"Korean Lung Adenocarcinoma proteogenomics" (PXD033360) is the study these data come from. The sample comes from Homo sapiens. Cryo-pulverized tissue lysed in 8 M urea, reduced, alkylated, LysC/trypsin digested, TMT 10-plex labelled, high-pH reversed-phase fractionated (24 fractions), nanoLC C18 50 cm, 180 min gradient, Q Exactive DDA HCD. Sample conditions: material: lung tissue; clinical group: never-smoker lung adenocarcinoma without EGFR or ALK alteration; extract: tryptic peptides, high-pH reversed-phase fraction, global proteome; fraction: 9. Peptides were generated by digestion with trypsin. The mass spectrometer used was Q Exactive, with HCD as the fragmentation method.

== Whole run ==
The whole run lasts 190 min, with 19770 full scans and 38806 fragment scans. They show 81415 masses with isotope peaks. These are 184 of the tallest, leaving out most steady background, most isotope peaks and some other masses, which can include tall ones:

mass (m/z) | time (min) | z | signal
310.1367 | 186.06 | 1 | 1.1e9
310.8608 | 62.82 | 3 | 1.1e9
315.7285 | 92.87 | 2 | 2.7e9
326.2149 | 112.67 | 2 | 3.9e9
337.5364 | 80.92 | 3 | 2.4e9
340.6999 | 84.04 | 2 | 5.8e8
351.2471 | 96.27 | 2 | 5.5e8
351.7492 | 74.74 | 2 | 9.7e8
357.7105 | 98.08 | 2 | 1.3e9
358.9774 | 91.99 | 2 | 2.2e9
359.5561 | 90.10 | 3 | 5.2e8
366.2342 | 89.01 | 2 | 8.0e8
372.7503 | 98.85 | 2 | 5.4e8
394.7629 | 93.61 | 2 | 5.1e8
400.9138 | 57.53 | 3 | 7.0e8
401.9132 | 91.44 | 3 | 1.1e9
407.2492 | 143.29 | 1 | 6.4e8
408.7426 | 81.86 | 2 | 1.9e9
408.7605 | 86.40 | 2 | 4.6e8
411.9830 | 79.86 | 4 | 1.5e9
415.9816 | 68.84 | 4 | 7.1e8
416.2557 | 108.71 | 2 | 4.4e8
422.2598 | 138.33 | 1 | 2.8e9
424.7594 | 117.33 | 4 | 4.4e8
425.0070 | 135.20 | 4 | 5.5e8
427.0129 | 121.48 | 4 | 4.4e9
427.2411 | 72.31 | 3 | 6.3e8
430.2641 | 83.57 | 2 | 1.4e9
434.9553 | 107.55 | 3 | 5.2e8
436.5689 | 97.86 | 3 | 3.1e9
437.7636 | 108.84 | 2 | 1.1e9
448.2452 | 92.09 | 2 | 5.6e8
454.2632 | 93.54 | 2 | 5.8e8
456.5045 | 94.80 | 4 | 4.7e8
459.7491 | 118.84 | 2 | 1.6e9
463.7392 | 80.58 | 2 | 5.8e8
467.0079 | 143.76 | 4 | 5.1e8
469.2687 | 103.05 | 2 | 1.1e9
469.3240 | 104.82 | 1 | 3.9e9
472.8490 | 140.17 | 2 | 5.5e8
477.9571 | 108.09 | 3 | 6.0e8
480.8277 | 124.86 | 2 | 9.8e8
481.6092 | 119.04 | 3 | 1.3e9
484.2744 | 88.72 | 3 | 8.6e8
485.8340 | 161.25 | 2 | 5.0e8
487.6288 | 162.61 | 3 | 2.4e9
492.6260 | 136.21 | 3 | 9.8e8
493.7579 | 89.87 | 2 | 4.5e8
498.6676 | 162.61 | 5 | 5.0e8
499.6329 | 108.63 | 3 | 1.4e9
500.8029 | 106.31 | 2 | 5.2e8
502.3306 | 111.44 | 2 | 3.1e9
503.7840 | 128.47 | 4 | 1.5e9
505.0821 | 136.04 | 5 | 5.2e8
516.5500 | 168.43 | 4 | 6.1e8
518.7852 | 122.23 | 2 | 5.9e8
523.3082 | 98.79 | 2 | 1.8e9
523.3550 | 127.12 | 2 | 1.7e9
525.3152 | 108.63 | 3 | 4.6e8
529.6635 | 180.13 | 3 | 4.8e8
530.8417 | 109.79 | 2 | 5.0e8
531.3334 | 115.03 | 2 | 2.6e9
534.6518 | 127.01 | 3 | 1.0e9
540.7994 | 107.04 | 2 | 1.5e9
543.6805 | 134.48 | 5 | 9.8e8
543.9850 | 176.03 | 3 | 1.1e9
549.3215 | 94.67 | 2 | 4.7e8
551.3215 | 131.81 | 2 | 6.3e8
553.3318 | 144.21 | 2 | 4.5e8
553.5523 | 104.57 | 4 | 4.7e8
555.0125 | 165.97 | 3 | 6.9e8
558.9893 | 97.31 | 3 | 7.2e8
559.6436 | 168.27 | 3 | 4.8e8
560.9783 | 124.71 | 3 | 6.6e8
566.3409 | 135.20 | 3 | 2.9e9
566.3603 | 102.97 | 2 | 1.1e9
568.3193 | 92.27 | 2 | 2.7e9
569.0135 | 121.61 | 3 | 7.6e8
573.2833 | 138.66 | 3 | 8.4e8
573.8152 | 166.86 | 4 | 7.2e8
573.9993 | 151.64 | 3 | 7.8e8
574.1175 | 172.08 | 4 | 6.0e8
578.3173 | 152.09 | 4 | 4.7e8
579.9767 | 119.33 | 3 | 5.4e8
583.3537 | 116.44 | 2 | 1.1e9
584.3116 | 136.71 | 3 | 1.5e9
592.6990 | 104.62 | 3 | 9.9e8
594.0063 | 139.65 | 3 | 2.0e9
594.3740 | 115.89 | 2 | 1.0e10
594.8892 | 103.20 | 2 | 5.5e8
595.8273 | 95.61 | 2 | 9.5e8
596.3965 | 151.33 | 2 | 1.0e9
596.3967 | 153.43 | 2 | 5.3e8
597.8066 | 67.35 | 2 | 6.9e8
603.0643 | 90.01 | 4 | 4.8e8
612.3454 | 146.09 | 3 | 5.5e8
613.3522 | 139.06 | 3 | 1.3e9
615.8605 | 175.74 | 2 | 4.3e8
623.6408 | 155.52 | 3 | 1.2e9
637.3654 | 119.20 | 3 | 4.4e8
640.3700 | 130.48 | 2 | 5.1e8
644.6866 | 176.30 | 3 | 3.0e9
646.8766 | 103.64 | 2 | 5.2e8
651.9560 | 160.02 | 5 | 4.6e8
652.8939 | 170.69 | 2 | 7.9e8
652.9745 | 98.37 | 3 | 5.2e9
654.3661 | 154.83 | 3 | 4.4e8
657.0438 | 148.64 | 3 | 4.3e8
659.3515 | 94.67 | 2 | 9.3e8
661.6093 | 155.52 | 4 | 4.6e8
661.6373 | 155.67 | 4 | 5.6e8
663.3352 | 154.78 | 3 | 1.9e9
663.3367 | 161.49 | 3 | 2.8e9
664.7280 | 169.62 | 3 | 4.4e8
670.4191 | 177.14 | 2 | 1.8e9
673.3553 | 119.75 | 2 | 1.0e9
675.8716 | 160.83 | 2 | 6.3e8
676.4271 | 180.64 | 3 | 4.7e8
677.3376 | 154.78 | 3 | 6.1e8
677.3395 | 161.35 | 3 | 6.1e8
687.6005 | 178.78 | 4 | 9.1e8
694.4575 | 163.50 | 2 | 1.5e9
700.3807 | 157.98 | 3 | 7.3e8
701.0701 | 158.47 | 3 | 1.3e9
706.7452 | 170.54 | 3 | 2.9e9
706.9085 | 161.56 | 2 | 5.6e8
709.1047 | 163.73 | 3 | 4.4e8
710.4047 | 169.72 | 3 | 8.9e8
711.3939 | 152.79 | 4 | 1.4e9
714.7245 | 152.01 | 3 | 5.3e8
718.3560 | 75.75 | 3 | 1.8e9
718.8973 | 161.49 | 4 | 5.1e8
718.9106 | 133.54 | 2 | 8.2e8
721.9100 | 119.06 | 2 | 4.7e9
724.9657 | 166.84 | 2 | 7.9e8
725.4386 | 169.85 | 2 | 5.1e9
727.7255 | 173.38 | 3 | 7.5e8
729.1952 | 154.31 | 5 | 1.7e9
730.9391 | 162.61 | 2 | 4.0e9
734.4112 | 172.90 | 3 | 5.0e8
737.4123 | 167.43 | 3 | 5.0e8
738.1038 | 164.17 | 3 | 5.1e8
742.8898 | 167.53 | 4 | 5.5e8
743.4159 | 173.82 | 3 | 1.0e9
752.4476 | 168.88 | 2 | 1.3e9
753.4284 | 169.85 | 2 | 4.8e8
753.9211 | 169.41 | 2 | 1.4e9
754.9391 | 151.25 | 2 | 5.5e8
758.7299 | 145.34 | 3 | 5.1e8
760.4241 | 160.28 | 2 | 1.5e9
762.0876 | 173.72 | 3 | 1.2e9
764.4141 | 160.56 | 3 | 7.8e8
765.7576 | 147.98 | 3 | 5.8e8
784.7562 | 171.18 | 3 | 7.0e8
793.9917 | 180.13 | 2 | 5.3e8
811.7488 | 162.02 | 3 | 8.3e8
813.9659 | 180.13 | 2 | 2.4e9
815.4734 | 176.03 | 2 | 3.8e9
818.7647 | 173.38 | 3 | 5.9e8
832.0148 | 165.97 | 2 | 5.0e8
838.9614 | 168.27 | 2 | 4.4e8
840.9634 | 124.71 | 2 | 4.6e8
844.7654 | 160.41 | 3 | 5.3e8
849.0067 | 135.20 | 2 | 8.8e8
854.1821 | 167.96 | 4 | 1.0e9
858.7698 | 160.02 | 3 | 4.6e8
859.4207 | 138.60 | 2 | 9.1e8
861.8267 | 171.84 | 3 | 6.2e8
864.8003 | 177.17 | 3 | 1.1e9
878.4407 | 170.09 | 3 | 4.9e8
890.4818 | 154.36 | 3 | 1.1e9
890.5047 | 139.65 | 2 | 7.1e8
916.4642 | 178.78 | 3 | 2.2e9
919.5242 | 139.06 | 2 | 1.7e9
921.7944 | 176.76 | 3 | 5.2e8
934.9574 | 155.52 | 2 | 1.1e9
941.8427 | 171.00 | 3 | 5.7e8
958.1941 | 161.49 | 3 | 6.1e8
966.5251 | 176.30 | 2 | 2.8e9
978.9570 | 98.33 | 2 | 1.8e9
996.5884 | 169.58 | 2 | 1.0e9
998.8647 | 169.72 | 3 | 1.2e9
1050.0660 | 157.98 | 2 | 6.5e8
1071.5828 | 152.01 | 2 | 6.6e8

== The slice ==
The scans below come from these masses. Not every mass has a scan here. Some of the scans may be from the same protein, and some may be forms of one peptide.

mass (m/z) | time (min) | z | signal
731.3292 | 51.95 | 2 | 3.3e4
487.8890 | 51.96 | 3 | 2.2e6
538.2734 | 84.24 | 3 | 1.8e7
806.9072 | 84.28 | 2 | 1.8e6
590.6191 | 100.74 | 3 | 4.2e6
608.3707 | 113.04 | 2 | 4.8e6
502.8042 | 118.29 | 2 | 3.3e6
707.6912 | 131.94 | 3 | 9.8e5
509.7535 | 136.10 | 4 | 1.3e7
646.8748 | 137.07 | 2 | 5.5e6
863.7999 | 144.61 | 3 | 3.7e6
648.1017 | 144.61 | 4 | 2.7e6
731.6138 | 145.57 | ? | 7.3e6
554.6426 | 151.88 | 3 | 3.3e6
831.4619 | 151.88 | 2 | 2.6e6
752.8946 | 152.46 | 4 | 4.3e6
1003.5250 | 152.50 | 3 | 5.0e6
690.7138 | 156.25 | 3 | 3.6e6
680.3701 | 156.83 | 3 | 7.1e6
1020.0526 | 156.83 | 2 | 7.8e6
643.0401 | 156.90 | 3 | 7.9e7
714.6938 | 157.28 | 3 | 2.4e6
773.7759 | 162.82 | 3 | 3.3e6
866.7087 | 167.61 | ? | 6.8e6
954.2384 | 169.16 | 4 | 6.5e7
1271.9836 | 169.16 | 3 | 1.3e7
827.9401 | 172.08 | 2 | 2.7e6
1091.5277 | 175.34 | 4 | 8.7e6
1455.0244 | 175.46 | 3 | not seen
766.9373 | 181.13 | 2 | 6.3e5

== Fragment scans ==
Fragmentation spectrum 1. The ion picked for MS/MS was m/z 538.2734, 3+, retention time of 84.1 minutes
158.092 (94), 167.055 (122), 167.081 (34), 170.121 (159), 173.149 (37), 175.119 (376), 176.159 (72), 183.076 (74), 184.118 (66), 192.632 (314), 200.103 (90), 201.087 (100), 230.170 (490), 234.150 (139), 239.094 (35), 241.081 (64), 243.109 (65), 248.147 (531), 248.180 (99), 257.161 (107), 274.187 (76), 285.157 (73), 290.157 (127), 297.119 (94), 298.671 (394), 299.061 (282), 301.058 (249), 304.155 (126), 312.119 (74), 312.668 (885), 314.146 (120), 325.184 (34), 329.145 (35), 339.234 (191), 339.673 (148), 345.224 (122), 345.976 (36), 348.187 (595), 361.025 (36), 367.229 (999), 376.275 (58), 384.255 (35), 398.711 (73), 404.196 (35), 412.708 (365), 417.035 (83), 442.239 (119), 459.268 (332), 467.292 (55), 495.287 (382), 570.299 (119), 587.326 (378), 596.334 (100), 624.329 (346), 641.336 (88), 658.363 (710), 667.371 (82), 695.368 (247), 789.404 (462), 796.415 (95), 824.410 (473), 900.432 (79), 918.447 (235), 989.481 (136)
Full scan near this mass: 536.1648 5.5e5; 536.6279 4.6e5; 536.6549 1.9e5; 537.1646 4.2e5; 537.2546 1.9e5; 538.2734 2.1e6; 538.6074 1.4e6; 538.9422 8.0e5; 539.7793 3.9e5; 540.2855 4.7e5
Peak identities: 175.119: y1 +R | 274.187: y2 +V | 345.224: y3 +A | 459.268: y4 +N | 587.326: y5 +Q | 658.363: y6 +A | 789.404: y7 +M | 918.447: y8 +E | 989.481: y9 +A | 367.229: b1 +[+229.1629]-H | 184.118: b1^2 | 495.287: b2 +Q | 248.147: b2^2 | 624.329: b3 +E | 312.668: b3^2 | 695.368: b4 +A | 348.187: b4^2 | 824.410: b5 +E | 412.708: b5^2 | 158.092: y1-17 | 257.161: y2-17 | 442.239: y4-17 | 570.299: y5-17 | 641.336: y6-17 | 900.432: y8-18 | 304.155: b3-17^2 | 339.673: b4-17^2 | 404.196: b5-17^2 | 339.234: a1 | 467.292: a2 | 596.334: a3 | 667.371: a4 | 796.415: a5 | 183.076: int EA-18 | 200.103: int AQ | 201.087: int EA | 243.109: int QN | 285.157: int NAV | 314.146: int AQN | 329.145: int QEA | 230.170: intact tag
Best match: [+229.1629]-HQEAEMAQNAVR
Est. probability: 0.99

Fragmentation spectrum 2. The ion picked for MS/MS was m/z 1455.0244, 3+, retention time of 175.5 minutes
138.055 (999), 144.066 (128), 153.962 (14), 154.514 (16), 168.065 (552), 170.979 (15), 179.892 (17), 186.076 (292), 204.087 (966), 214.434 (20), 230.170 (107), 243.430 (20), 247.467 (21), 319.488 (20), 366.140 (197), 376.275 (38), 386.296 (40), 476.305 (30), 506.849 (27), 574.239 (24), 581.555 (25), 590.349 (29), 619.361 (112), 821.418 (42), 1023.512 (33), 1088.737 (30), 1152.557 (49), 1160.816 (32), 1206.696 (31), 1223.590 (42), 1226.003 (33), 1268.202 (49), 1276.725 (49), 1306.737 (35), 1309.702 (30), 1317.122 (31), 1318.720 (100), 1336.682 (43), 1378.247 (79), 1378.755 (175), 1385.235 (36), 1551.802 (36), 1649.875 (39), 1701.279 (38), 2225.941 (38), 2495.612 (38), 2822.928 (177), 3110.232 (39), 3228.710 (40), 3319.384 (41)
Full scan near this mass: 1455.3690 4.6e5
Peak identities: none made
Best match: no confident match

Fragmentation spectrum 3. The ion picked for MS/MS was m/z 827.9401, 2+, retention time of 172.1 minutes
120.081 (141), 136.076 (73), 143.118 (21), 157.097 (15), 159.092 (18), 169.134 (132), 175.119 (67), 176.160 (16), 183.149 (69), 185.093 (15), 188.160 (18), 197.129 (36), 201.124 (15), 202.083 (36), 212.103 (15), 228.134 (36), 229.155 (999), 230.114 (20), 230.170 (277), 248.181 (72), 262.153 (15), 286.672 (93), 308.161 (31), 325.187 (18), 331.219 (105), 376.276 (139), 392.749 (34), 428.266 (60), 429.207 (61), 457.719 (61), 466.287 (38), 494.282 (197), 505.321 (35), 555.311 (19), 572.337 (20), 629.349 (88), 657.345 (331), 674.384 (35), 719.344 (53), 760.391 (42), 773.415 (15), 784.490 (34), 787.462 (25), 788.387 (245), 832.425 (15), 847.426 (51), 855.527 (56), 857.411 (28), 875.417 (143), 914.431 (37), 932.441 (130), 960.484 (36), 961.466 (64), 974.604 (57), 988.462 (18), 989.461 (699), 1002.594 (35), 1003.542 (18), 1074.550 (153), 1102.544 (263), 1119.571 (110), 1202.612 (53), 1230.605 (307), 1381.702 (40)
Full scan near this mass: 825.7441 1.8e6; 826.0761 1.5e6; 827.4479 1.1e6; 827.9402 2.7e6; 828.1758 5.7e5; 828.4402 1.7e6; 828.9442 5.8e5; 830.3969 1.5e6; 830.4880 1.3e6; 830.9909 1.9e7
Peak identities: 229.155: y2 +PI | 331.219: b1 +[+229.1629]-T | 494.282: b2 +Y | 657.345: b3 +Y | 788.387: b4 +M | 875.417: b5 +S | 932.441: b6 +G | 989.461: b7 +G | 1102.544: b8 +L | 1230.605: b9 +Q | 857.411: b5-18 | 914.431: b6-18 | 466.287: a2 | 629.349: a3 | 760.391: a4 | 847.426: a5 | 961.466: a7 | 1074.550: a8 | 1202.612: a9 | 169.134: int PV-28 | 197.129: int PV | 202.083: int SGG | 228.134: int GGL | 325.187: int QPV | 136.076: immonium Y | 230.170: intact tag
Best match: [+229.1629]-TYYMSGGLQPVPI
Est. probability: 0.99

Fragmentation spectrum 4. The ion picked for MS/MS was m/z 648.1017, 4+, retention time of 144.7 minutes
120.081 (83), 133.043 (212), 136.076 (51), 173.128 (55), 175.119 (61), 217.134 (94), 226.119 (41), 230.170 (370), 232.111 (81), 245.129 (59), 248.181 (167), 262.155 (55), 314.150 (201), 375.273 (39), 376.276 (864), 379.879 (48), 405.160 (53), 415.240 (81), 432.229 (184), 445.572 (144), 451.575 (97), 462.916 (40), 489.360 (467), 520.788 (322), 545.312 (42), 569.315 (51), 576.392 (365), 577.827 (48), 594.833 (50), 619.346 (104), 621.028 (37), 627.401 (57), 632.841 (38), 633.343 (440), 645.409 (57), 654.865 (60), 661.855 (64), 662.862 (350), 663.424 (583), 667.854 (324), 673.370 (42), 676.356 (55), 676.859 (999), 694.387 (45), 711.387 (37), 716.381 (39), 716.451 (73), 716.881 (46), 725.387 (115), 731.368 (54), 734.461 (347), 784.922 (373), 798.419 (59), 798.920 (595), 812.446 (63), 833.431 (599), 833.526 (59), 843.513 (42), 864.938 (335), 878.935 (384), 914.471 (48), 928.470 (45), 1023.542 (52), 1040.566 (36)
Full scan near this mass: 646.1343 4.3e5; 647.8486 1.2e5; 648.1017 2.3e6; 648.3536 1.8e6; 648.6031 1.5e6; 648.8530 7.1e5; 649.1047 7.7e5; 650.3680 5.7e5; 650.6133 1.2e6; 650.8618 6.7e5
Peak identities: 376.276: y1 +K[+229.1629] | 489.360: y2 +L | 576.392: y3 +S | 663.424: y4 +S | 734.461: y5 +A | 833.526: y6 +V | 619.346: y9^2 +PFC[+57.0215] | 662.862: y10^2 +S | 432.229: b2 +[+229.1629]-SD | 545.312: b3 +L | 673.370: b4 +Q | 415.240: b5^2 +R | 1040.566: b7 +PN | 520.788: b7^2 | 569.315: b8^2 +P | 633.343: b9^2 +Q | 676.859: b10^2 +S | 725.387: b11^2 +P | 798.920: b12^2 +F | 878.935: b13^2 +C[+57.0215] | 928.470: b14^2 +V | 645.409: y4-18 | 716.451: y5-18 | 812.446: b5-17 | 1023.542: b7-17 | 667.854: b10-18^2 | 716.381: b11-18^2 | 217.134: int PF-28 | 226.119: int PQ | 245.129: int PF | 405.160: int PFC[+57.0215] | 120.081: immonium F | 133.043: immonium C(cam) | 230.170: intact tag | 716.881: b11-18^2 isotope
Best match: [+229.1629]-SDLQRPNPQSPFC[+57.0215]VASSLK[+229.1629]
Est. probability: 0.99

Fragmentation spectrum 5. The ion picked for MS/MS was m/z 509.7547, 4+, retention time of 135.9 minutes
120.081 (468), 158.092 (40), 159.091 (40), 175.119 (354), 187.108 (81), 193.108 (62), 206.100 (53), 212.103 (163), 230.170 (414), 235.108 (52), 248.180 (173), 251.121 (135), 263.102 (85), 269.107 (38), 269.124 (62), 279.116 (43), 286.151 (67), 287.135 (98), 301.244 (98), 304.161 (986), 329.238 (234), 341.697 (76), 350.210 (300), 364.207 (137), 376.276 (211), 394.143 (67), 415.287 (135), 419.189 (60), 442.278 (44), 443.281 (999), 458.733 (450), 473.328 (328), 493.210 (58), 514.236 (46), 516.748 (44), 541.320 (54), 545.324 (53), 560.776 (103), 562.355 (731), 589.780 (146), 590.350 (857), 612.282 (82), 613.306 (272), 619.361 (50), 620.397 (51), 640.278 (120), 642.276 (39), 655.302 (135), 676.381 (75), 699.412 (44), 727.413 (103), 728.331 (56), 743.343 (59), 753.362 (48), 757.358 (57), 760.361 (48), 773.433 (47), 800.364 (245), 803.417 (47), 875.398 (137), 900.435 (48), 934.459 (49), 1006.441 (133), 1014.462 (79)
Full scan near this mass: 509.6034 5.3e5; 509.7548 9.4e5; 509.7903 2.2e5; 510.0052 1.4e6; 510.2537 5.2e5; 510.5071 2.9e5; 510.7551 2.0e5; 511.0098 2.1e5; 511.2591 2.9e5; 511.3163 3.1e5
Peak identities: 175.119: y1 +R | 304.161: y2 +E | 419.189: y3 +D | 458.733: y8^2 | 589.780: y10^2 +FD | 655.302: y11^2 +M | 329.238: b1 +[+229.1629]-V | 443.281: b2 +N | 590.350: b3 +F | 727.413: b4 +H | 364.207: b4^2 | 560.776: b7^2 +MFD | 158.092: y1-17 | 286.151: y2-18 | 287.135: y2-17 | 743.343: y6-17 | 800.364: y7-17 | 1014.462: y9-17 | 301.244: a1 | 415.287: a2 | 562.355: a3 | 699.412: a4 | 235.108: int FD-28 | 251.121: int MF-28 | 263.102: int FD | 269.107: int HM | 279.116: int MF | 394.143: int MFD | 493.210: int MFDV | 120.081: immonium F | 230.170: intact tag
Best match: [+229.1629]-VNFHMFDVGGQRDER
Est. probability: 0.99

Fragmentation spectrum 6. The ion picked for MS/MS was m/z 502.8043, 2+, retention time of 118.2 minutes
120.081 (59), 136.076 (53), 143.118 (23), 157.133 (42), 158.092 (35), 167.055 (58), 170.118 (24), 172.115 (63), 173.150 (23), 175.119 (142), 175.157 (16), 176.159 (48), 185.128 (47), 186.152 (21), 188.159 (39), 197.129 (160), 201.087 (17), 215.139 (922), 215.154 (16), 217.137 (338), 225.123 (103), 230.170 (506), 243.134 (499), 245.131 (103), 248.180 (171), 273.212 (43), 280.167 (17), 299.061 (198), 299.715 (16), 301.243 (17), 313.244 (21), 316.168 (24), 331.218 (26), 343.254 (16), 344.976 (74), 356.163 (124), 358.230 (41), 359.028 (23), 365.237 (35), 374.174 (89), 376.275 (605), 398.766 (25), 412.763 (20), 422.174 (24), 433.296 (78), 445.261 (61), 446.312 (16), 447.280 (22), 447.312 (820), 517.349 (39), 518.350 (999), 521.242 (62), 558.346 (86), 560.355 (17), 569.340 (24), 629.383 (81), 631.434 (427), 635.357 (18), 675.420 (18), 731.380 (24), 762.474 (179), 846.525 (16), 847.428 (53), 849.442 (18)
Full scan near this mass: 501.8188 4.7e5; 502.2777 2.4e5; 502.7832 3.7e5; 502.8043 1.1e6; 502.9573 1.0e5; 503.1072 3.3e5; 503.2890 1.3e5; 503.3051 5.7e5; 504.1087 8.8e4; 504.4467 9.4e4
Peak identities: 376.275: y1 +K[+229.1629] | 447.312: y2 +A | 518.350: y3 +A | 631.434: y4 +L | 374.174: b3 +[+42.0106]-MLS | 356.163: b3-18 | 230.170: intact tag
Best match: [+42.0106]-MLSLAAK[+229.1629]
Est. probability: 0.40

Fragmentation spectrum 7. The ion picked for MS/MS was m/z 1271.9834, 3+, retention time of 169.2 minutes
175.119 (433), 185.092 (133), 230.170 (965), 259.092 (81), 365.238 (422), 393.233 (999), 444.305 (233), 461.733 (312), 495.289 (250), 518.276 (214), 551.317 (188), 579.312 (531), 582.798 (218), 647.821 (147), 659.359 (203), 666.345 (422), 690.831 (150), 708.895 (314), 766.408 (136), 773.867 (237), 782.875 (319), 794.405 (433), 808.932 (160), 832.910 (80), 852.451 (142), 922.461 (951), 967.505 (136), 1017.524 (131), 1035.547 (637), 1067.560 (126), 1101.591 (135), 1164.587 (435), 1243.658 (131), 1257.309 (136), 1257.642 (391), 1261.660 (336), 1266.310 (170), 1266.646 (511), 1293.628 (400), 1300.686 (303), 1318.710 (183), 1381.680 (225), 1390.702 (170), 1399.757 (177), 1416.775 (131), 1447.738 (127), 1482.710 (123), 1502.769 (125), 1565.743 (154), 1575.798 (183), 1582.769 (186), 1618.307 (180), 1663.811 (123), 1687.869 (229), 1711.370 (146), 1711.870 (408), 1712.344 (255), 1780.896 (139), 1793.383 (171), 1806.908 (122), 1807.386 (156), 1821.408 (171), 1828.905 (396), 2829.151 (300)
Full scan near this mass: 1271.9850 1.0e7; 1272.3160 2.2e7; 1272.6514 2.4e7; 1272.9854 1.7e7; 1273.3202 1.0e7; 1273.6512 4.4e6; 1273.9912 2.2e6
Peak identities: 175.119: y1 +R | 444.305: y3 +LR | 495.289: y8^2 | 659.359: y12^2 | 1416.775: y13 +V | 708.895: y13^2 | 808.932: y15^2 +AE | 852.451: y16^2 +S | 1017.524: y19^2 +TTQ | 1618.307: y30^2 | 1711.370: y31^2 +W | 393.233: b1 +[+229.1629]-Y | 579.312: b2 +W | 666.345: b3 +S | 794.405: b4 +Q | 922.461: b5 +Q | 1035.547: b6 +I | 1164.587: b7 +E | 1293.628: b8 +E | 1582.769: b11 +STT | 1780.896: b13 +VV | 1101.591: y9-17 | 1243.658: y11-17 | 1300.686: y12-17 | 1399.757: y13-17 | 1381.680: y26-17^2 | 1565.743: b11-17 | 1663.811: b12-18 | 365.238: a1 | 551.317: a2 | 766.408: a4 | 1266.310: precursor-17^3 | 259.092: int EE | 230.170: intact tag | 1266.646: precursor-17^3 isotope | 1711.870: y31^2 isotope
Best match: [+229.1629]-YWSQQIEESTTVVTTQSAEVGAAETTLTELRR
Est. probability: 0.99

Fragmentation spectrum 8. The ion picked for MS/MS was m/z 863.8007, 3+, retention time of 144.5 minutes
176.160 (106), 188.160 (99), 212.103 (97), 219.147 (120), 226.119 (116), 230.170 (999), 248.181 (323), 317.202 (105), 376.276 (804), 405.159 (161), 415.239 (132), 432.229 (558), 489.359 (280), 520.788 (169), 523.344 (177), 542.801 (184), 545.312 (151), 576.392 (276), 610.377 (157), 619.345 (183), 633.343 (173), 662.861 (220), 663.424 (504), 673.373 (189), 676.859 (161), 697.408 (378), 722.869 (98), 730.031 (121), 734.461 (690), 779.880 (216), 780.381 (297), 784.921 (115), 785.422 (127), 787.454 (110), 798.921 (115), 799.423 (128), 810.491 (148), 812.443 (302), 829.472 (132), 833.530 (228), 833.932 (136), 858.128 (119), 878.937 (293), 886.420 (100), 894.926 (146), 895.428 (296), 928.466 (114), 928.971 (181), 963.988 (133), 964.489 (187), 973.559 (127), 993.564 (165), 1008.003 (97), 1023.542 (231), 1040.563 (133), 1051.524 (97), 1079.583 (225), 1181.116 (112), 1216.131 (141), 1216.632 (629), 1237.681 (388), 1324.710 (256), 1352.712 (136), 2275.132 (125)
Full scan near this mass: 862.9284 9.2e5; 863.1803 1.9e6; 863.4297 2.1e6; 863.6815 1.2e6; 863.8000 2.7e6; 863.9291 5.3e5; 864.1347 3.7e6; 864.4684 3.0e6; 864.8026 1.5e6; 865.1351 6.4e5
The same neutral mass as scan 4, in a different charge state and at about the same time. Shared peaks include that scan's y1, y2, y3, y4, y5, y6, y9^2 and y10^2.
Peak identities: 376.276: y1 +K[+229.1629] | 489.359: y2 +L | 576.392: y3 +S | 663.424: y4 +S | 734.461: y5 +A | 833.530: y6 +V | 993.564: y7 +C[+57.0215] | 1237.681: y9 +PF | 619.345: y9^2 | 1324.710: y10 +S | 662.861: y10^2 | 1079.583: y17^2 | 317.202: b1 +[+229.1629]-S | 432.229: b2 +D | 545.312: b3 +L | 673.373: b4 +Q | 829.472: b5 +R | 415.239: b5^2 | 1040.563: b7 +PN | 520.788: b7^2 | 633.343: b9^2 +PQ | 1352.712: b10 +S | 676.859: b10^2 | 798.921: b12^2 +PF | 878.937: b13^2 +C[+57.0215] | 928.466: b14^2 +V | 963.988: b15^2 +A | 812.443: b5-17 | 1023.542: b7-17 | 858.128: precursor-17^3 | 212.103: int PN | 226.119: int PQ | 405.159: int PFC[+57.0215] | 230.170: intact tag | 799.423: b12^2 isotope | 928.971: b14^2 isotope | 964.489: b15^2 isotope
Best match: [+229.1629]-SDLQRPNPQSPFC[+57.0215]VASSLK[+229.1629]
Est. probability: 0.99

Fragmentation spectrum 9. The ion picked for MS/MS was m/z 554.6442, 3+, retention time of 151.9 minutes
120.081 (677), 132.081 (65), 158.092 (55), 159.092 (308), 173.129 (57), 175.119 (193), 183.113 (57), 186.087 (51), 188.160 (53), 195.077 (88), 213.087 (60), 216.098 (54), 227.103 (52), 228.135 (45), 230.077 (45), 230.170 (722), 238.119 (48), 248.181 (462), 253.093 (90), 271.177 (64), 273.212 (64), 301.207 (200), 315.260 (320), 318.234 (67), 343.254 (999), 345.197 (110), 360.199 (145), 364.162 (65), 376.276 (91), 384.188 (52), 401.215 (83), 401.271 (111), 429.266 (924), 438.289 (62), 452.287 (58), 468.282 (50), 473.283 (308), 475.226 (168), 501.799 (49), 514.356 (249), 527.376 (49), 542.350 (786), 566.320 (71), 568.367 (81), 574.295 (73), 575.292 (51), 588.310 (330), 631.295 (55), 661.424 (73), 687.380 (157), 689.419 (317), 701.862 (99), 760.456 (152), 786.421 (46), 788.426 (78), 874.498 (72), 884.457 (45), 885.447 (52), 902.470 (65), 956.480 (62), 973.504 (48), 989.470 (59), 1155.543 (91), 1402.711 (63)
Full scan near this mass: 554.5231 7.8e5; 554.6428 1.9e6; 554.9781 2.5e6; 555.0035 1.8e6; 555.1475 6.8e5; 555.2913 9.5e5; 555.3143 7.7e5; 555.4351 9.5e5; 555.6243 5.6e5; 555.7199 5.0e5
Peak identities: 473.283: y4 | 588.310: y5 +D | 687.380: y6 +V | 788.426: y7 +T | 902.470: y8 +N | 973.504: y9 +A | 301.207: b1 +[+229.1629]-A | 429.266: b2 +Q | 542.350: b3 +I | 689.419: b4 +F | 760.456: b5 +A | 874.498: b6 +N | 271.177: y2-17 | 884.457: y8-18 | 885.447: y8-17 | 956.480: y9-17 | 273.212: a1 | 401.271: a2 | 514.356: a3 | 661.424: a4 | 158.092: int AN-28 | 186.087: int AN | 216.098: int NT | 230.077: int DN | 120.081: immonium F | 230.170: intact tag
Best match: [+229.1629]-AQIFANTVDNARI
Est. probability: 0.99

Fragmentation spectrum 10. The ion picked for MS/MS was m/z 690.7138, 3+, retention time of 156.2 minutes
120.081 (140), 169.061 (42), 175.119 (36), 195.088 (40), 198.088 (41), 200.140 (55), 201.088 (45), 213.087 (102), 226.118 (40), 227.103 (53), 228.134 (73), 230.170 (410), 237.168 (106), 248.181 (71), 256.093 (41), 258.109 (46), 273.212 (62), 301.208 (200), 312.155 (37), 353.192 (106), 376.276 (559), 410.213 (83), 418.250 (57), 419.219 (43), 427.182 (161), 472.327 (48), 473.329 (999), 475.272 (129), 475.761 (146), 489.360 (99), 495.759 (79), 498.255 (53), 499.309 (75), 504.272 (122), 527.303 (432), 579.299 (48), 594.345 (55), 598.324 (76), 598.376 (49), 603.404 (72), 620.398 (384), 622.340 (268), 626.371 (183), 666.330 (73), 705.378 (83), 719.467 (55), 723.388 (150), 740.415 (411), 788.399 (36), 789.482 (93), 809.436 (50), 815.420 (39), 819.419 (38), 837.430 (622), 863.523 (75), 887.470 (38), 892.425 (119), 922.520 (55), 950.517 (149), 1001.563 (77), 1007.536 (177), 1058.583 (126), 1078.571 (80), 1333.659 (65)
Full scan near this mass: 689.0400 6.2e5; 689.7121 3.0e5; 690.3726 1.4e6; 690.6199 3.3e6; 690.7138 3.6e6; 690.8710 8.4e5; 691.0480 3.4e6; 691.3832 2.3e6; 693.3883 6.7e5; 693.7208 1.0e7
Peak identities: 376.276: y1 +K[+229.1629] | 473.329: y2 +P | 237.168: y2^2 | 620.398: y3 +F | 719.467: y4 +V | 863.523: y6 +GS | 418.250: b2 +[+229.1629]-ST | 475.272: b3 +G | 622.340: b4 +F | 723.388: b5 +T | 837.430: b6 +N | 950.517: b7 +L | 1007.536: b8 +G | 1078.571: b9 +A | 705.378: b5-18 | 819.419: b6-18 | 1333.659: b12-18 | 594.345: a4 | 809.436: a6 | 922.520: a7 | 200.140: int NL-28 | 201.088: int AE | 228.134: int NL | 258.109: int GAE | 120.081: immonium F | 230.170: intact tag
Best match: [+229.1629]-STGFTNLGAEGSVFPK[+229.1629]
Est. probability: 0.99

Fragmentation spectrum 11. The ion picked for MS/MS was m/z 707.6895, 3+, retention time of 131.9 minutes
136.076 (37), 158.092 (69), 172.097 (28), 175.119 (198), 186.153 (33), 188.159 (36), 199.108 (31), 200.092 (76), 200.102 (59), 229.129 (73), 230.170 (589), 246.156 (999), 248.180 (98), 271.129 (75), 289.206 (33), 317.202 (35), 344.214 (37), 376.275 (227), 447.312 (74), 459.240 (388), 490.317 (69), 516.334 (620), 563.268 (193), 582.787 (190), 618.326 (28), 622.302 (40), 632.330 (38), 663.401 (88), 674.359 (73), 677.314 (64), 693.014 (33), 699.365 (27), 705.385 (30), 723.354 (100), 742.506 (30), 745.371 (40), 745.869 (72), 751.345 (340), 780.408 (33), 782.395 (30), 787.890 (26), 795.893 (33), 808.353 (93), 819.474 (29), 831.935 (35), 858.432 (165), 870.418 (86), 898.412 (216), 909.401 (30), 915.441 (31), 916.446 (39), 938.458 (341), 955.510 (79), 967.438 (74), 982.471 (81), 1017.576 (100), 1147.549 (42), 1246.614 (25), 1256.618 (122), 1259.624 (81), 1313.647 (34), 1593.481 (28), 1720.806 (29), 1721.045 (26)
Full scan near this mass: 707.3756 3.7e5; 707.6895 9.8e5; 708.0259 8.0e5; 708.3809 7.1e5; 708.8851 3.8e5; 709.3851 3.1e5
Peak identities: 175.119: y1 +R | 246.156: y2 +A | 632.330: y6 | 858.432: y8 +PE | 317.202: b1 +[+229.1629]-S | 563.268: b3 +MD | 677.314: b4 +N | 808.353: b5 +M | 909.401: b6 +T | 582.787: b8^2 +VR | 745.371: b11^2 +VPE | 795.893: b12^2 +T | 938.458: b15^2 +VAD | 158.092: y1-17 | 229.129: y2-17 | 1147.549: b8-17 | 1246.614: b9-17 | 289.206: a1 | 230.170: intact tag | 745.869: b11^2 isotope
Best match: [+229.1629]-SMDNMTVRVPETVADAR
Est. probability: 0.99

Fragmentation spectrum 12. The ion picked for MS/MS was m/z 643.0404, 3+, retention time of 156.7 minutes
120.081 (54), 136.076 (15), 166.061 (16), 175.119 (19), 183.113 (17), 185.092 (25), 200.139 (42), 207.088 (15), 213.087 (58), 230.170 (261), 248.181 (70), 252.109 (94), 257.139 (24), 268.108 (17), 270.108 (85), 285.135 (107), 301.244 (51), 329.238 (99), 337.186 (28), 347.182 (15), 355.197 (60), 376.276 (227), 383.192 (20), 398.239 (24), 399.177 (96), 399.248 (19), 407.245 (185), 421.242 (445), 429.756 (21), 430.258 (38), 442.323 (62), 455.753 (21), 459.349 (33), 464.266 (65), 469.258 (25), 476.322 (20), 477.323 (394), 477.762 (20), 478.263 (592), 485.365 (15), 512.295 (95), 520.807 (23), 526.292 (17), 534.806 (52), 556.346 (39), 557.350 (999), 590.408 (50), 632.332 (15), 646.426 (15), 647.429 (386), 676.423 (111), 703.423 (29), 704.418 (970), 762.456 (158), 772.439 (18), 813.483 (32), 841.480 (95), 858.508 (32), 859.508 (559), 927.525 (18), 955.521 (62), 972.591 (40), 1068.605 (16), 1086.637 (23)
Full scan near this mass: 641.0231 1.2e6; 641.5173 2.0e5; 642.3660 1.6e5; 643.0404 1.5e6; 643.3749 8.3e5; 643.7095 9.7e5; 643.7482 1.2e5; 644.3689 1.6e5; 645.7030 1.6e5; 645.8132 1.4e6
Peak identities: 376.276: y1 +K[+229.1629] | 477.323: y2 +T | 590.408: y3 +I | 647.429: y4 +G | 762.456: y5 +D | 859.508: y6 +P | 430.258: y6^2 | 972.591: y7 +L | 1086.637: y8 +N | 329.238: b1 +[+229.1629]-V | 442.323: b2 +L | 557.350: b3 +D | 704.418: b4 +F | 841.480: b5 +H | 421.242: b5^2 | 955.521: b6 +N | 478.263: b6^2 | 1068.605: b7 +L | 534.806: b7^2 | 469.258: b6-18^2 | 526.292: b7-17^2 | 632.332: b9-17^2 | 301.244: a1 | 676.423: a4 | 813.483: a5 | 927.525: a6 | 185.092: int PD-28 | 213.087: int PD | 252.109: int HN | 257.139: int FH-28 | 270.108: int PDG | 285.135: int FH | 383.192: int LPDG | 399.177: int FHN | 120.081: immonium F | 230.170: intact tag
Best match: [+229.1629]-VLDFHNLPDGITK[+229.1629]
Est. probability: 0.99

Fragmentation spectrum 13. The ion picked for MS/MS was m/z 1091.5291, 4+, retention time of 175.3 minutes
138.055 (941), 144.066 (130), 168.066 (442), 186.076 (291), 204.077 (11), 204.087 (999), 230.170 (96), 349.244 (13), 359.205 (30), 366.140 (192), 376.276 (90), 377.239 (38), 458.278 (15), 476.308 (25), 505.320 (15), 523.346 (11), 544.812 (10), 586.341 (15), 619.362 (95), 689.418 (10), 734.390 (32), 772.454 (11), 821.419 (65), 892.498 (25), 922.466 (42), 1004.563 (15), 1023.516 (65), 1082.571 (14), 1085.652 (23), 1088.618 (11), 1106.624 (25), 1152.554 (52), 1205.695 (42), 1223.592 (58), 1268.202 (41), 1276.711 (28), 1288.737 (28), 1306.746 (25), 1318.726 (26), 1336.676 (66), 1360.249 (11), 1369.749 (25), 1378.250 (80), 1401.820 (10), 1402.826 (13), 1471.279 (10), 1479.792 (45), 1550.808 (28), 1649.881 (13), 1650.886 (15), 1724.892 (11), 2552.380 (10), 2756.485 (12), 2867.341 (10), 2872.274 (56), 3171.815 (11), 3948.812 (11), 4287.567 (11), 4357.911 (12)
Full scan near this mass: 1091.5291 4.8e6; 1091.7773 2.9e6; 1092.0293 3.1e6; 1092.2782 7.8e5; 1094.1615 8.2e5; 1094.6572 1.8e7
Peak identities: 376.276: y1 +K[+229.1629] | 505.320: y2 +E | 619.362: y3 +N | 734.390: y4 +D | 821.419: y5 +S | 922.466: y6 +T | 1023.516: y7 +T | 1152.554: y8 +E | 1223.592: y9 +A | 1336.676: y10 +L | 1550.808: y12 +TI | 1649.881: y13 +V | 377.239: b1 +[+229.1629]-F | 476.308: b2 +V | 689.418: b4 +NV | 772.454: b5-18 | 1085.652: b8-18 | 349.244: a1 | 138.055: HexNAc fragment | 144.066: HexNAc fragment | 168.066: HexNAc-2H2O | 186.076: HexNAc-H2O | 204.087: HexNAc | 366.140: HexHexNAc | 1276.711: Y0^2 | 1378.250: Y1^2 | 1479.792: Y2^2 | 230.170: intact tag | 1650.886: y13 isotope
Best match: [+229.1629]-FVNVTIVTILAETTSDNEK[+229.1629], glycosylated (about 1810 Da of glycan, composition uncertain), taking the precursor as the M+1 isotope peak
Est. probability: 0.90

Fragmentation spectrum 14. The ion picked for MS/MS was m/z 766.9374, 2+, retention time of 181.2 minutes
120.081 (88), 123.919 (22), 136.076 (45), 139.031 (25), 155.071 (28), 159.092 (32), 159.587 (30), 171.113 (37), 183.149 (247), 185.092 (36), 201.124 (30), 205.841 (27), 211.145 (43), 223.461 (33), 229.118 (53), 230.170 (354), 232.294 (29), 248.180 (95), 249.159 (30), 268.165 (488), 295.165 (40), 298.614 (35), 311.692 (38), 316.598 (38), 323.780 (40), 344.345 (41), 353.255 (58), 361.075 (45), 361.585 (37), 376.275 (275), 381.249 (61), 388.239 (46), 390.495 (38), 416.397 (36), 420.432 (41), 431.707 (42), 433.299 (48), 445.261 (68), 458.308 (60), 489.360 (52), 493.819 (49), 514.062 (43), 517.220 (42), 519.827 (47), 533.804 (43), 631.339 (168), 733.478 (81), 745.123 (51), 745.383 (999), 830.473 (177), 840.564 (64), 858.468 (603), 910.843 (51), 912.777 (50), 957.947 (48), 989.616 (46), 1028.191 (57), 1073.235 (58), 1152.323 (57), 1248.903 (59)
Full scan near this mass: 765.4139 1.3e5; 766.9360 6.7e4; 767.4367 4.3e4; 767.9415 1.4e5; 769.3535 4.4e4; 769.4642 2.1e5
Peak identities: 376.275: y1 +K[+229.1629] | 388.239: b2 +[+229.1629]-SA | 445.261: b3 +G | 631.339: b4 +W | 745.383: b5 +N | 858.468: b6 +I | 830.473: a6 | 159.092: immonium W | 230.170: intact tag
Best match: [+229.1629]-SAGWNIPMAK[+229.1629]
Est. probability: 0.95

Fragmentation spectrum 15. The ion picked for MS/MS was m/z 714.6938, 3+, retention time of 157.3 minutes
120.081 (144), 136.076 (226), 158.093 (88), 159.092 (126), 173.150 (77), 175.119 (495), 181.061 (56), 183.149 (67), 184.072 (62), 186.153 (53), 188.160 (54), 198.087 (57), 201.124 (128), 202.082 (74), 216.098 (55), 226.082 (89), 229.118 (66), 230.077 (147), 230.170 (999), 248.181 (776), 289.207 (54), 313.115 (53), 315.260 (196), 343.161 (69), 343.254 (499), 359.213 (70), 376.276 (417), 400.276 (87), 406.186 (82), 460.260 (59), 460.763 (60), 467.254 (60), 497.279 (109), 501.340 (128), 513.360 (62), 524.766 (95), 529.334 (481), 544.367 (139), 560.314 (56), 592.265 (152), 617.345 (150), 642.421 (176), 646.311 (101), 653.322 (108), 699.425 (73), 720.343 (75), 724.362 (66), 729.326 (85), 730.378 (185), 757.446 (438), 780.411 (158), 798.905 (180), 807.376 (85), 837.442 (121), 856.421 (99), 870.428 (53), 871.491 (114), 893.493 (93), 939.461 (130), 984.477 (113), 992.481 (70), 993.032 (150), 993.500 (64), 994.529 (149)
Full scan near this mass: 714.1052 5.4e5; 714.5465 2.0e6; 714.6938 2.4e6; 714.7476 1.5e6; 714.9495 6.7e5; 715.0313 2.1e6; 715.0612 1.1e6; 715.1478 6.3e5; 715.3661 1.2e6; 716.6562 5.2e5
Peak identities: 175.119: y1 +R | 653.322: y5 | 724.362: y6 +A | 837.442: y7 +L | 497.279: y8^2 +R | 359.213: b1 +[+229.1629]-E | 460.260: b2 +T | 720.343: b4 +MQ[+0.9840] | 807.376: b5 +S | 870.428: b13^2 | 984.477: b15^2 +LD | 158.093: y1-17 | 136.076: immonium Y | 230.170: intact tag
Best match: [+229.1629]-ETMQ[+0.9840]SLNDRLASYLDR
Est. probability: 0.95

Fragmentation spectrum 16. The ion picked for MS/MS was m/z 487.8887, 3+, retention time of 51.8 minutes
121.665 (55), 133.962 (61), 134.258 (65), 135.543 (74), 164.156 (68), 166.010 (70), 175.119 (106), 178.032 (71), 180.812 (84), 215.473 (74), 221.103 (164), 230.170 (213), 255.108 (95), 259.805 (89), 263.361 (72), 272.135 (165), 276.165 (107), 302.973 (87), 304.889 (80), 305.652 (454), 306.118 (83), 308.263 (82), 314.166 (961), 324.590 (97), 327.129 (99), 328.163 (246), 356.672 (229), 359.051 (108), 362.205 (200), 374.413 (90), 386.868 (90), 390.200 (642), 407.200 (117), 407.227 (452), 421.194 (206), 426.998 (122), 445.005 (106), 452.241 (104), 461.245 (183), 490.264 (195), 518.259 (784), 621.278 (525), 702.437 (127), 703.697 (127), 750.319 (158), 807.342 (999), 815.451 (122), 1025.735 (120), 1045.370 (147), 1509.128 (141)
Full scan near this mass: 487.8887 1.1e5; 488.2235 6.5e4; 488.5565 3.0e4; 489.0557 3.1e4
Peak identities: 175.119: y1 +R | 276.165: y2 +T | 461.245: y4 +AN | 621.278: y5 +C[+57.0215] | 750.319: y6 +E | 807.342: y7 +G | 390.200: b1 +[+229.1629]-C[+57.0215] | 518.259: b2 +Q | 328.163: b3^2 +H | 356.672: b4^2 +G | 421.194: b5^2 +E | 362.205: a1 | 490.264: a2 | 230.170: intact tag
Best match: [+229.1629]-C[+57.0215]QHGEC[+57.0215]ANTR
Est. probability: 0.99

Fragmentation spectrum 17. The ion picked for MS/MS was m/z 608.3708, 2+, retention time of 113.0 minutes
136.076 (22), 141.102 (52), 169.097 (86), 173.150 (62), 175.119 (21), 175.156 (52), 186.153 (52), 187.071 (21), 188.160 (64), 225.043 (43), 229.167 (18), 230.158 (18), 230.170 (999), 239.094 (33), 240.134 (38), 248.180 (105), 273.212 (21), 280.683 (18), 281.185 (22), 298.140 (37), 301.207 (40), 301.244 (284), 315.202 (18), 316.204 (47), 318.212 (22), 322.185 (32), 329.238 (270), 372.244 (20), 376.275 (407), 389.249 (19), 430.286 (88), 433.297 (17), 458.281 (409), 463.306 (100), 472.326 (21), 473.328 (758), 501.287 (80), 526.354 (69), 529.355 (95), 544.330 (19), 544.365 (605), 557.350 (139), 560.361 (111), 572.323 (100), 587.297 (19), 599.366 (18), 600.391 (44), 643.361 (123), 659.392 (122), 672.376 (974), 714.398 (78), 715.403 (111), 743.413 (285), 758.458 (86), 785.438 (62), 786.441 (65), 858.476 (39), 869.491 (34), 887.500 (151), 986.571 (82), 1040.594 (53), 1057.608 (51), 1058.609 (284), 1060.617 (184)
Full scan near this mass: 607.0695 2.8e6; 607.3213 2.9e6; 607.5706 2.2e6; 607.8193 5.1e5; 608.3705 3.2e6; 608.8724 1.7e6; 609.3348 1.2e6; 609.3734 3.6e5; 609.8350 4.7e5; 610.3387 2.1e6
Peak identities: 376.275: y1 +K[+229.1629] | 473.328: y2 +P | 544.365: y3 +A | 659.392: y4 +D | 758.458: y5 +V | 887.500: y6 +E | 329.238: b1 +[+229.1629]-V | 458.281: b2 +E | 557.350: b3 +V | 672.376: b4 +D | 743.413: b5 +A | 526.354: y3-18 | 869.491: y6-18 | 301.244: a1 | 430.286: a2 | 529.355: a3 | 599.366: precursor-18^2 | 141.102: int AP-28 | 169.097: int AP | 187.071: int DA | 230.170: intact tag
Best match: [+229.1629]-VEVDAPK[+229.1629]
Est. probability: 0.99

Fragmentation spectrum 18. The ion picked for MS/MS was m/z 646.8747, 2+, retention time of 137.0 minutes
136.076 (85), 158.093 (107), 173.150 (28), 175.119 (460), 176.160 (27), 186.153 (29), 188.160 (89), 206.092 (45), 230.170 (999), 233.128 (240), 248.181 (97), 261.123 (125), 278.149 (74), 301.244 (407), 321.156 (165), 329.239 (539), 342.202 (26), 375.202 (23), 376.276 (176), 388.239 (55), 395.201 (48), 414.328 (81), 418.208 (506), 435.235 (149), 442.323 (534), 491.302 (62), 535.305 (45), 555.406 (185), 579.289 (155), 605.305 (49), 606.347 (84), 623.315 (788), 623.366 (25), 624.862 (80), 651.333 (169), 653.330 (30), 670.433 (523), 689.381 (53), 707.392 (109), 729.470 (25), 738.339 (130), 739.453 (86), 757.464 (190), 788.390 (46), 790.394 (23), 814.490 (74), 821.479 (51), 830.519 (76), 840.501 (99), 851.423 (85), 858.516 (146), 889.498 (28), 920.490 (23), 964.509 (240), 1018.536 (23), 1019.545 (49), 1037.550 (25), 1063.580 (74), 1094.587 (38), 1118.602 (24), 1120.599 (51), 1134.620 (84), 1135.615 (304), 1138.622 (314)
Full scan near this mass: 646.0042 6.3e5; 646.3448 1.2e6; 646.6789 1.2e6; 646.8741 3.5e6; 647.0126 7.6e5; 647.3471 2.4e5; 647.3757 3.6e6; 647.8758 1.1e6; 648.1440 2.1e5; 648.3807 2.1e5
Peak identities: 175.119: y1 +R | 435.235: y3 +PY | 623.315: y5 +ST | 738.339: y6 +D | 851.423: y7 +I | 964.509: y8 +L | 329.239: b1 +[+229.1629]-V | 442.323: b2 +L | 555.406: b3 +I | 670.433: b4 +D | 757.464: b5 +S | 858.516: b6 +T | 158.093: y1-17 | 321.156: y2-17 | 418.208: y3-17 | 605.305: y5-18 | 739.453: b5-18 | 840.501: b6-18 | 301.244: a1 | 414.328: a2 | 729.470: a5 | 830.519: a6 | 233.128: int PY-28 | 261.123: int PY | 342.202: int LID | 136.076: immonium Y | 230.170: intact tag
Best match: [+229.1629]-VLIDSTPYR
Est. probability: 0.99

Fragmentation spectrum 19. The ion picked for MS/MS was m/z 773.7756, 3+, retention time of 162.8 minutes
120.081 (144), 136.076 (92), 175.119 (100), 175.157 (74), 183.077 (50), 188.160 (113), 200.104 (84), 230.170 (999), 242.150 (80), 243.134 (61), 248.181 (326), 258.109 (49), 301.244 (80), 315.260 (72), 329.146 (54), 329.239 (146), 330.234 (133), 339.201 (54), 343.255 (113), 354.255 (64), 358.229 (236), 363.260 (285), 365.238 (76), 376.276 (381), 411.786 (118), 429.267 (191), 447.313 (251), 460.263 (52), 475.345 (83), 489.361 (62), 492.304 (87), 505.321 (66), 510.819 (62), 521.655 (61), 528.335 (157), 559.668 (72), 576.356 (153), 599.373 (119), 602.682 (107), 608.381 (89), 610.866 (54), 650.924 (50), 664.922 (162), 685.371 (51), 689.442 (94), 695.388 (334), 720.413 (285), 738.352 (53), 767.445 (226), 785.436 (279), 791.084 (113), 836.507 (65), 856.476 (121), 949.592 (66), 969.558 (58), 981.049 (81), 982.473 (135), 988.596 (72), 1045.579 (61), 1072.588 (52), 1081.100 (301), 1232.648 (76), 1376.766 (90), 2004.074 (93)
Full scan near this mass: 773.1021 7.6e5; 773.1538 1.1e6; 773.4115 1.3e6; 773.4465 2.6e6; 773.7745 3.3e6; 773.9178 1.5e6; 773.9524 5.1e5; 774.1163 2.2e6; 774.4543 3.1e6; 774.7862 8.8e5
Peak identities: none made
Best match: unidentified

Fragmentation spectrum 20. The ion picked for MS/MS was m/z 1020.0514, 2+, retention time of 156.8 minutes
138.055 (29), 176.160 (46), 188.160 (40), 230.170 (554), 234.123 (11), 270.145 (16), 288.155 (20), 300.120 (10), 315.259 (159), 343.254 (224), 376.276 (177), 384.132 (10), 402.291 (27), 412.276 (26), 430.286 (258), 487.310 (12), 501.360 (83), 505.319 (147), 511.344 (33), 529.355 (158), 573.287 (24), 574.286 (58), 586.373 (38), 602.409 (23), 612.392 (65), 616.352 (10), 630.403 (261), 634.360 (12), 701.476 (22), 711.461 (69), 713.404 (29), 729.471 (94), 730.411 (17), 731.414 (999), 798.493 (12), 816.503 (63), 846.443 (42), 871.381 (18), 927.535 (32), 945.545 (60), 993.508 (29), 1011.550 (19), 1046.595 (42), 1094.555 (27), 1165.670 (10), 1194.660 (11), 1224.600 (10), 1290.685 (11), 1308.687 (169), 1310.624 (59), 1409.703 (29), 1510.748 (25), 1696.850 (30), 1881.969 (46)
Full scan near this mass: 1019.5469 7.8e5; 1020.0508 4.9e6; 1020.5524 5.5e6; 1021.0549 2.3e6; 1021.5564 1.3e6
Peak identities: 376.276: y1 +K[+229.1629] | 505.319: y2 +E | 634.360: y3 +E | 731.414: y4 +P | 846.443: y5 +D | 993.508: y6 +F | 1094.555: y7 +T | 1310.624: y9 +SE | 1409.703: y10 +V | 1510.748: y11 +T | 1696.850: y13 +SV | 343.254: b1 +[+229.1629]-I | 430.286: b2 +S | 529.355: b3 +V | 630.403: b4 +T | 729.471: b5 +V | 816.503: b6 +S | 945.545: b7 +E | 1046.595: b8 +T | 1308.687: b10 +FD | 487.310: y2-18 | 616.352: y3-18 | 713.404: y4-18 | 412.276: b2-18 | 511.344: b3-18 | 612.392: b4-18 | 711.461: b5-18 | 798.493: b6-18 | 927.535: b7-18 | 1290.685: b10-18 | 315.259: a1 | 402.291: a2 | 501.360: a3 | 602.409: a4 | 701.476: a5 | 270.145: int SVT-18 | 288.155: int SVT | 230.170: intact tag
Best match: [+229.1629]-ISVTVSETFDPEEK[+229.1629]
Est. probability: 0.99

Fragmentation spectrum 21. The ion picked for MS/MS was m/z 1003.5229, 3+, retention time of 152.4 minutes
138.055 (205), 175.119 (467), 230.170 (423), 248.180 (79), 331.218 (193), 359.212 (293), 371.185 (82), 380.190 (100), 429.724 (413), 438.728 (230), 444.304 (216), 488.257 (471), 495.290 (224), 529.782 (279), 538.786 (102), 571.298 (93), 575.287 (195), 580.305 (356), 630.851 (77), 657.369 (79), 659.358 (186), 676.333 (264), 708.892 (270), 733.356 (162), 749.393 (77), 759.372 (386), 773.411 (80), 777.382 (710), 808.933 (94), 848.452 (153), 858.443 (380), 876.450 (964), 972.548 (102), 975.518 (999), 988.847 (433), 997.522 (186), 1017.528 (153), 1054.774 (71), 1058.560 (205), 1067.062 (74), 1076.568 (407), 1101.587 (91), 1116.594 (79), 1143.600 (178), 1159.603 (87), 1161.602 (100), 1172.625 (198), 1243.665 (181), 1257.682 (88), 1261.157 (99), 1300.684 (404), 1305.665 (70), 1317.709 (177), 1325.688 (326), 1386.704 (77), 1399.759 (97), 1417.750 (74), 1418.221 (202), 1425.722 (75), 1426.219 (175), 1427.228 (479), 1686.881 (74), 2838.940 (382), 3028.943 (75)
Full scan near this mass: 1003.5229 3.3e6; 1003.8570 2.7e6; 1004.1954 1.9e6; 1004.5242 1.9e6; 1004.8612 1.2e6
Relative to scan 7, this peptide measures about 805.38 Da lighter. The peaks in common include that scan's y1, y3, y8^2, y12^2, y13^2, y15^2 and y19^2. Shifted by that mass: that scan's b7 to 359.212 (b1 here), b8 to 488.257 (b2 here), b11 to 777.382 (b5 here), b13 to 975.518 (b7 here).
Peak identities: 175.119: y1 +R | 331.218: y2 +R | 444.304: y3 +L | 495.290: y8^2 | 630.851: y11^2 +AAE | 1317.709: y12 +G | 659.358: y12^2 | 708.892: y13^2 +V | 773.411: y14^2 +E | 808.933: y15^2 +A | 1017.528: y19^2 | 1067.062: y20^2 +V | 1116.594: y21^2 +V | 1261.157: y24^2 +STT | 1325.688: y25^2 +E | 359.212: b1 +[+229.1629]-E | 488.257: b2 +E | 575.287: b3 +S | 676.333: b4 +T | 777.382: b5 +T | 876.450: b6 +V | 975.518: b7 +V | 1076.568: b8 +T | 1305.665: b10 +TQ | 657.369: y5-17 | 972.548: y8-17 | 1101.587: y9-17 | 1172.625: y10-17 | 1243.665: y11-17 | 1300.684: y12-17 | 1399.759: y13-17 | 759.372: b5-18 | 858.443: b6-18 | 1058.560: b8-18 | 1159.603: b9-18 | 848.452: a6 | 997.522: precursor-18^3 | 230.170: intact tag
Best match: [+229.1629]-EESTTVVTTQSAEVGAAETTLTELRR
Est. probability: 0.99

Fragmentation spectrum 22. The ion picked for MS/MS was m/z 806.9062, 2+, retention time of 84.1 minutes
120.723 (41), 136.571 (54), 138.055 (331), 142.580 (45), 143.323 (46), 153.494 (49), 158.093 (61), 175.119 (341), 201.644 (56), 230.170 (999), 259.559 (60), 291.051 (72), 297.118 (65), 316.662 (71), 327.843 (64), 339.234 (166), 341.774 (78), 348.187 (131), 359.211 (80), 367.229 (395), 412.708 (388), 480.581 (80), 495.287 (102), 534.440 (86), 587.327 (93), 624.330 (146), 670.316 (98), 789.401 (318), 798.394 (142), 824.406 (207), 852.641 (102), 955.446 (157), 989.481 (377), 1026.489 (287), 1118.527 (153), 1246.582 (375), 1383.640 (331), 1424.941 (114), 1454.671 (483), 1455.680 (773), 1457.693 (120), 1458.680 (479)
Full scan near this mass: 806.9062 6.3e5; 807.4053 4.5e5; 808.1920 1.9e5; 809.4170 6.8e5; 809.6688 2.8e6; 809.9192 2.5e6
Same neutral mass as scan 1, in a different charge state and at about the same time. Recurring here: that scan's b1, b2, b3, b5, y1, y5, y7 and y9.
Peak identities: 175.119: y1 +R | 587.327: y5 | 789.401: y7 +MA | 989.481: y9 +AE | 1118.527: y10 +E | 1246.582: y11 +Q | 367.229: b1 +[+229.1629]-H | 495.287: b2 +Q | 624.330: b3 +E | 824.406: b5 +AE | 955.446: b6 +M | 1026.489: b7 +A | 670.316: b10^2 +QNA | 158.093: y1-17 | 339.234: a1 | 798.394: precursor-17^2 | 230.170: intact tag
Best match: [+229.1629]-HQEAEMAQNAVR
Est. probability: 0.99

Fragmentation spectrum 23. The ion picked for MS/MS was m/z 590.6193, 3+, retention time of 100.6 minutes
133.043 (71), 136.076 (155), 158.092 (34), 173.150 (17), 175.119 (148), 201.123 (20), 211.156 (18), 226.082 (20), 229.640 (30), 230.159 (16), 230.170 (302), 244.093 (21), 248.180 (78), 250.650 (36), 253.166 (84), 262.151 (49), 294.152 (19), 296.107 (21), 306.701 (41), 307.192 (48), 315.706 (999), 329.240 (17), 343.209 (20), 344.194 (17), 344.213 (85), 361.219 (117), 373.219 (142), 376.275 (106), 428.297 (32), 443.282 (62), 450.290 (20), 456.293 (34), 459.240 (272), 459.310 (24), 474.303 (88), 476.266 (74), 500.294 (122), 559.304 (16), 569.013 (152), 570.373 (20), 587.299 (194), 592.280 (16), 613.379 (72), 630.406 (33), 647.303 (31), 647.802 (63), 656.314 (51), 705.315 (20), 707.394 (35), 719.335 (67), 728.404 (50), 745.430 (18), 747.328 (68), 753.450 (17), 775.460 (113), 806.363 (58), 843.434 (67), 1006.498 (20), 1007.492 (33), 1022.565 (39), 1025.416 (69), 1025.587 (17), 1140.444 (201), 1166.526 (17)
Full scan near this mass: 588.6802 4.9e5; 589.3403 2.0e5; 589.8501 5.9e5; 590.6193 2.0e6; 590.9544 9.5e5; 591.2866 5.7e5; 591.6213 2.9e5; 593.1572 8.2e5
Peak identities: 175.119: y1 +R | 262.151: y2 +S | 361.219: y3 +V | 630.406: y5 +IR | 315.706: y5^2 | 745.430: y6 +D | 373.219: y6^2 | 592.280: y9^2 +C[+57.0215]YD | 656.314: y10^2 +Q | 344.213: b1 +[+229.1629]-N | 459.240: b2 +D | 587.299: b3 +Q | 747.328: b4 +C[+57.0215] | 1025.416: b6 +YD | 1140.444: b7 +D | 705.315: b9^2 +IR | 158.092: y1-17 | 343.209: y3-18 | 344.194: y3-17 | 500.294: y4-17 | 250.650: y4-17^2 | 613.379: y5-17 | 306.701: y5-18^2 | 307.192: y5-17^2 | 728.404: y6-17 | 843.434: y7-17 | 1006.498: y8-17 | 1166.526: y9-17 | 647.303: y10-18^2 | 647.802: y10-17^2 | 559.304: a3 | 719.335: a4 | 244.093: int DQ | 456.293: int IRVS | 133.043: immonium C(cam) | 136.076: immonium Y | 230.170: intact tag
Best match: [+229.1629]-NDQC[+57.0215]YDDIRVSR
Est. probability: 0.99

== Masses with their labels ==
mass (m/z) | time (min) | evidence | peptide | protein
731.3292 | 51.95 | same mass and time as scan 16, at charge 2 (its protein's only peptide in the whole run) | [+229.1629]-C[+57.0215]QHGEC[+57.0215]ANTR | LTBP4 (rests on one peptide)
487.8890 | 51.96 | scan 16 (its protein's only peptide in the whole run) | [+229.1629]-C[+57.0215]QHGEC[+57.0215]ANTR | LTBP4 (rests on one peptide)
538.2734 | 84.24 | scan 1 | [+229.1629]-HQEAEMAQNAVR | CTNNB1
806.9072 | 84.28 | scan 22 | [+229.1629]-HQEAEMAQNAVR | CTNNB1
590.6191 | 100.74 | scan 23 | [+229.1629]-NDQC[+57.0215]YDDIRVSR | CORO1C
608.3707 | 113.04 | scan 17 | [+229.1629]-VEVDAPK[+229.1629] | KRT18 (or a close relative)
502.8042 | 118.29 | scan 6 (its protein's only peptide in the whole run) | [+42.0106]-MLSLAAK[+229.1629] (only a guess) | MOV10L1, if the peptide is right (rests on one peptide)
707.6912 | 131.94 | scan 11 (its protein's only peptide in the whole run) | [+229.1629]-SMDNMTVRVPETVADAR | FDX1 (rests on one peptide)
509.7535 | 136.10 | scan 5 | [+229.1629]-VNFHMFDVGGQRDER | GNAS (or a close relative)
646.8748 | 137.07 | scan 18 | [+229.1629]-VLIDSTPYR | RPS8
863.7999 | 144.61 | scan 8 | [+229.1629]-SDLQRPNPQSPFC[+57.0215]VASSLK[+229.1629] | MUC13
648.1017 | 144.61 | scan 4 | [+229.1629]-SDLQRPNPQSPFC[+57.0215]VASSLK[+229.1629] | MUC13
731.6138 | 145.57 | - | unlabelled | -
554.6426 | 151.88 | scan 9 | [+229.1629]-AQIFANTVDNARI | KRT18 (or a close relative)
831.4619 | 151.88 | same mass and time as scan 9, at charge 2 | [+229.1629]-AQIFANTVDNARI | KRT18 (or a close relative)
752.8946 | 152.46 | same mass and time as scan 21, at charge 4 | [+229.1629]-EESTTVVTTQSAEVGAAETTLTELRR | KRT18 (or a close relative)
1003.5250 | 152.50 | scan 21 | [+229.1629]-EESTTVVTTQSAEVGAAETTLTELRR | KRT18 (or a close relative)
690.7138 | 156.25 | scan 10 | [+229.1629]-STGFTNLGAEGSVFPK[+229.1629] | MUC13
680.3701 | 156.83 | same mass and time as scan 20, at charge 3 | [+229.1629]-ISVTVSETFDPEEK[+229.1629] | MUC13
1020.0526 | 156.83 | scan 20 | [+229.1629]-ISVTVSETFDPEEK[+229.1629] | MUC13
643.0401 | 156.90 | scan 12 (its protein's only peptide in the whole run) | [+229.1629]-VLDFHNLPDGITK[+229.1629] | COL5A1 (rests on one peptide)
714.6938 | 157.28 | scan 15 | [+229.1629]-ETMQ[+0.9840]SLNDRLASYLDR | KRT18 (or a close relative)
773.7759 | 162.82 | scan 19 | unlabelled | -
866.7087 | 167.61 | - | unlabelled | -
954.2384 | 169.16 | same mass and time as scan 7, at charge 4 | [+229.1629]-YWSQQIEESTTVVTTQSAEVGAAETTLTELRR | KRT18 (or a close relative)
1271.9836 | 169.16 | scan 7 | [+229.1629]-YWSQQIEESTTVVTTQSAEVGAAETTLTELRR | KRT18 (or a close relative)
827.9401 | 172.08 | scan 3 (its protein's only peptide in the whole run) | [+229.1629]-TYYMSGGLQPVPI | PDHB (rests on one peptide)
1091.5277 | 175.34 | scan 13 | [+229.1629]-FVNVTIVTILAETTSDNEK[+229.1629] with an N-glycan of about 1810 Da, composition not settled, taking the precursor as the M+1 isotope peak | MUC13
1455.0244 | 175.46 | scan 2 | unlabelled | -
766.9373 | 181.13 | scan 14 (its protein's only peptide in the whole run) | [+229.1629]-SAGWNIPMAK[+229.1629] | TF of Bos taurus, a contaminant (rests on one peptide)

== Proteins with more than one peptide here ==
- Scans 4, 8, 10, 13 and 20: 4 peptides of Mucin-13 (MUC13, Q9H3R2). These scans cover residues 220-233, 282-300, 348-366 and 471-486 of its 512 residues.
- Scans 7, 9, 15, 17 and 21: 5 peptides of Keratin, type I cytoskeletal 18 (KRT18, P05783). These scans cover residues 82-97, 138-150, 235-241 and 270-301 of its 430 residues.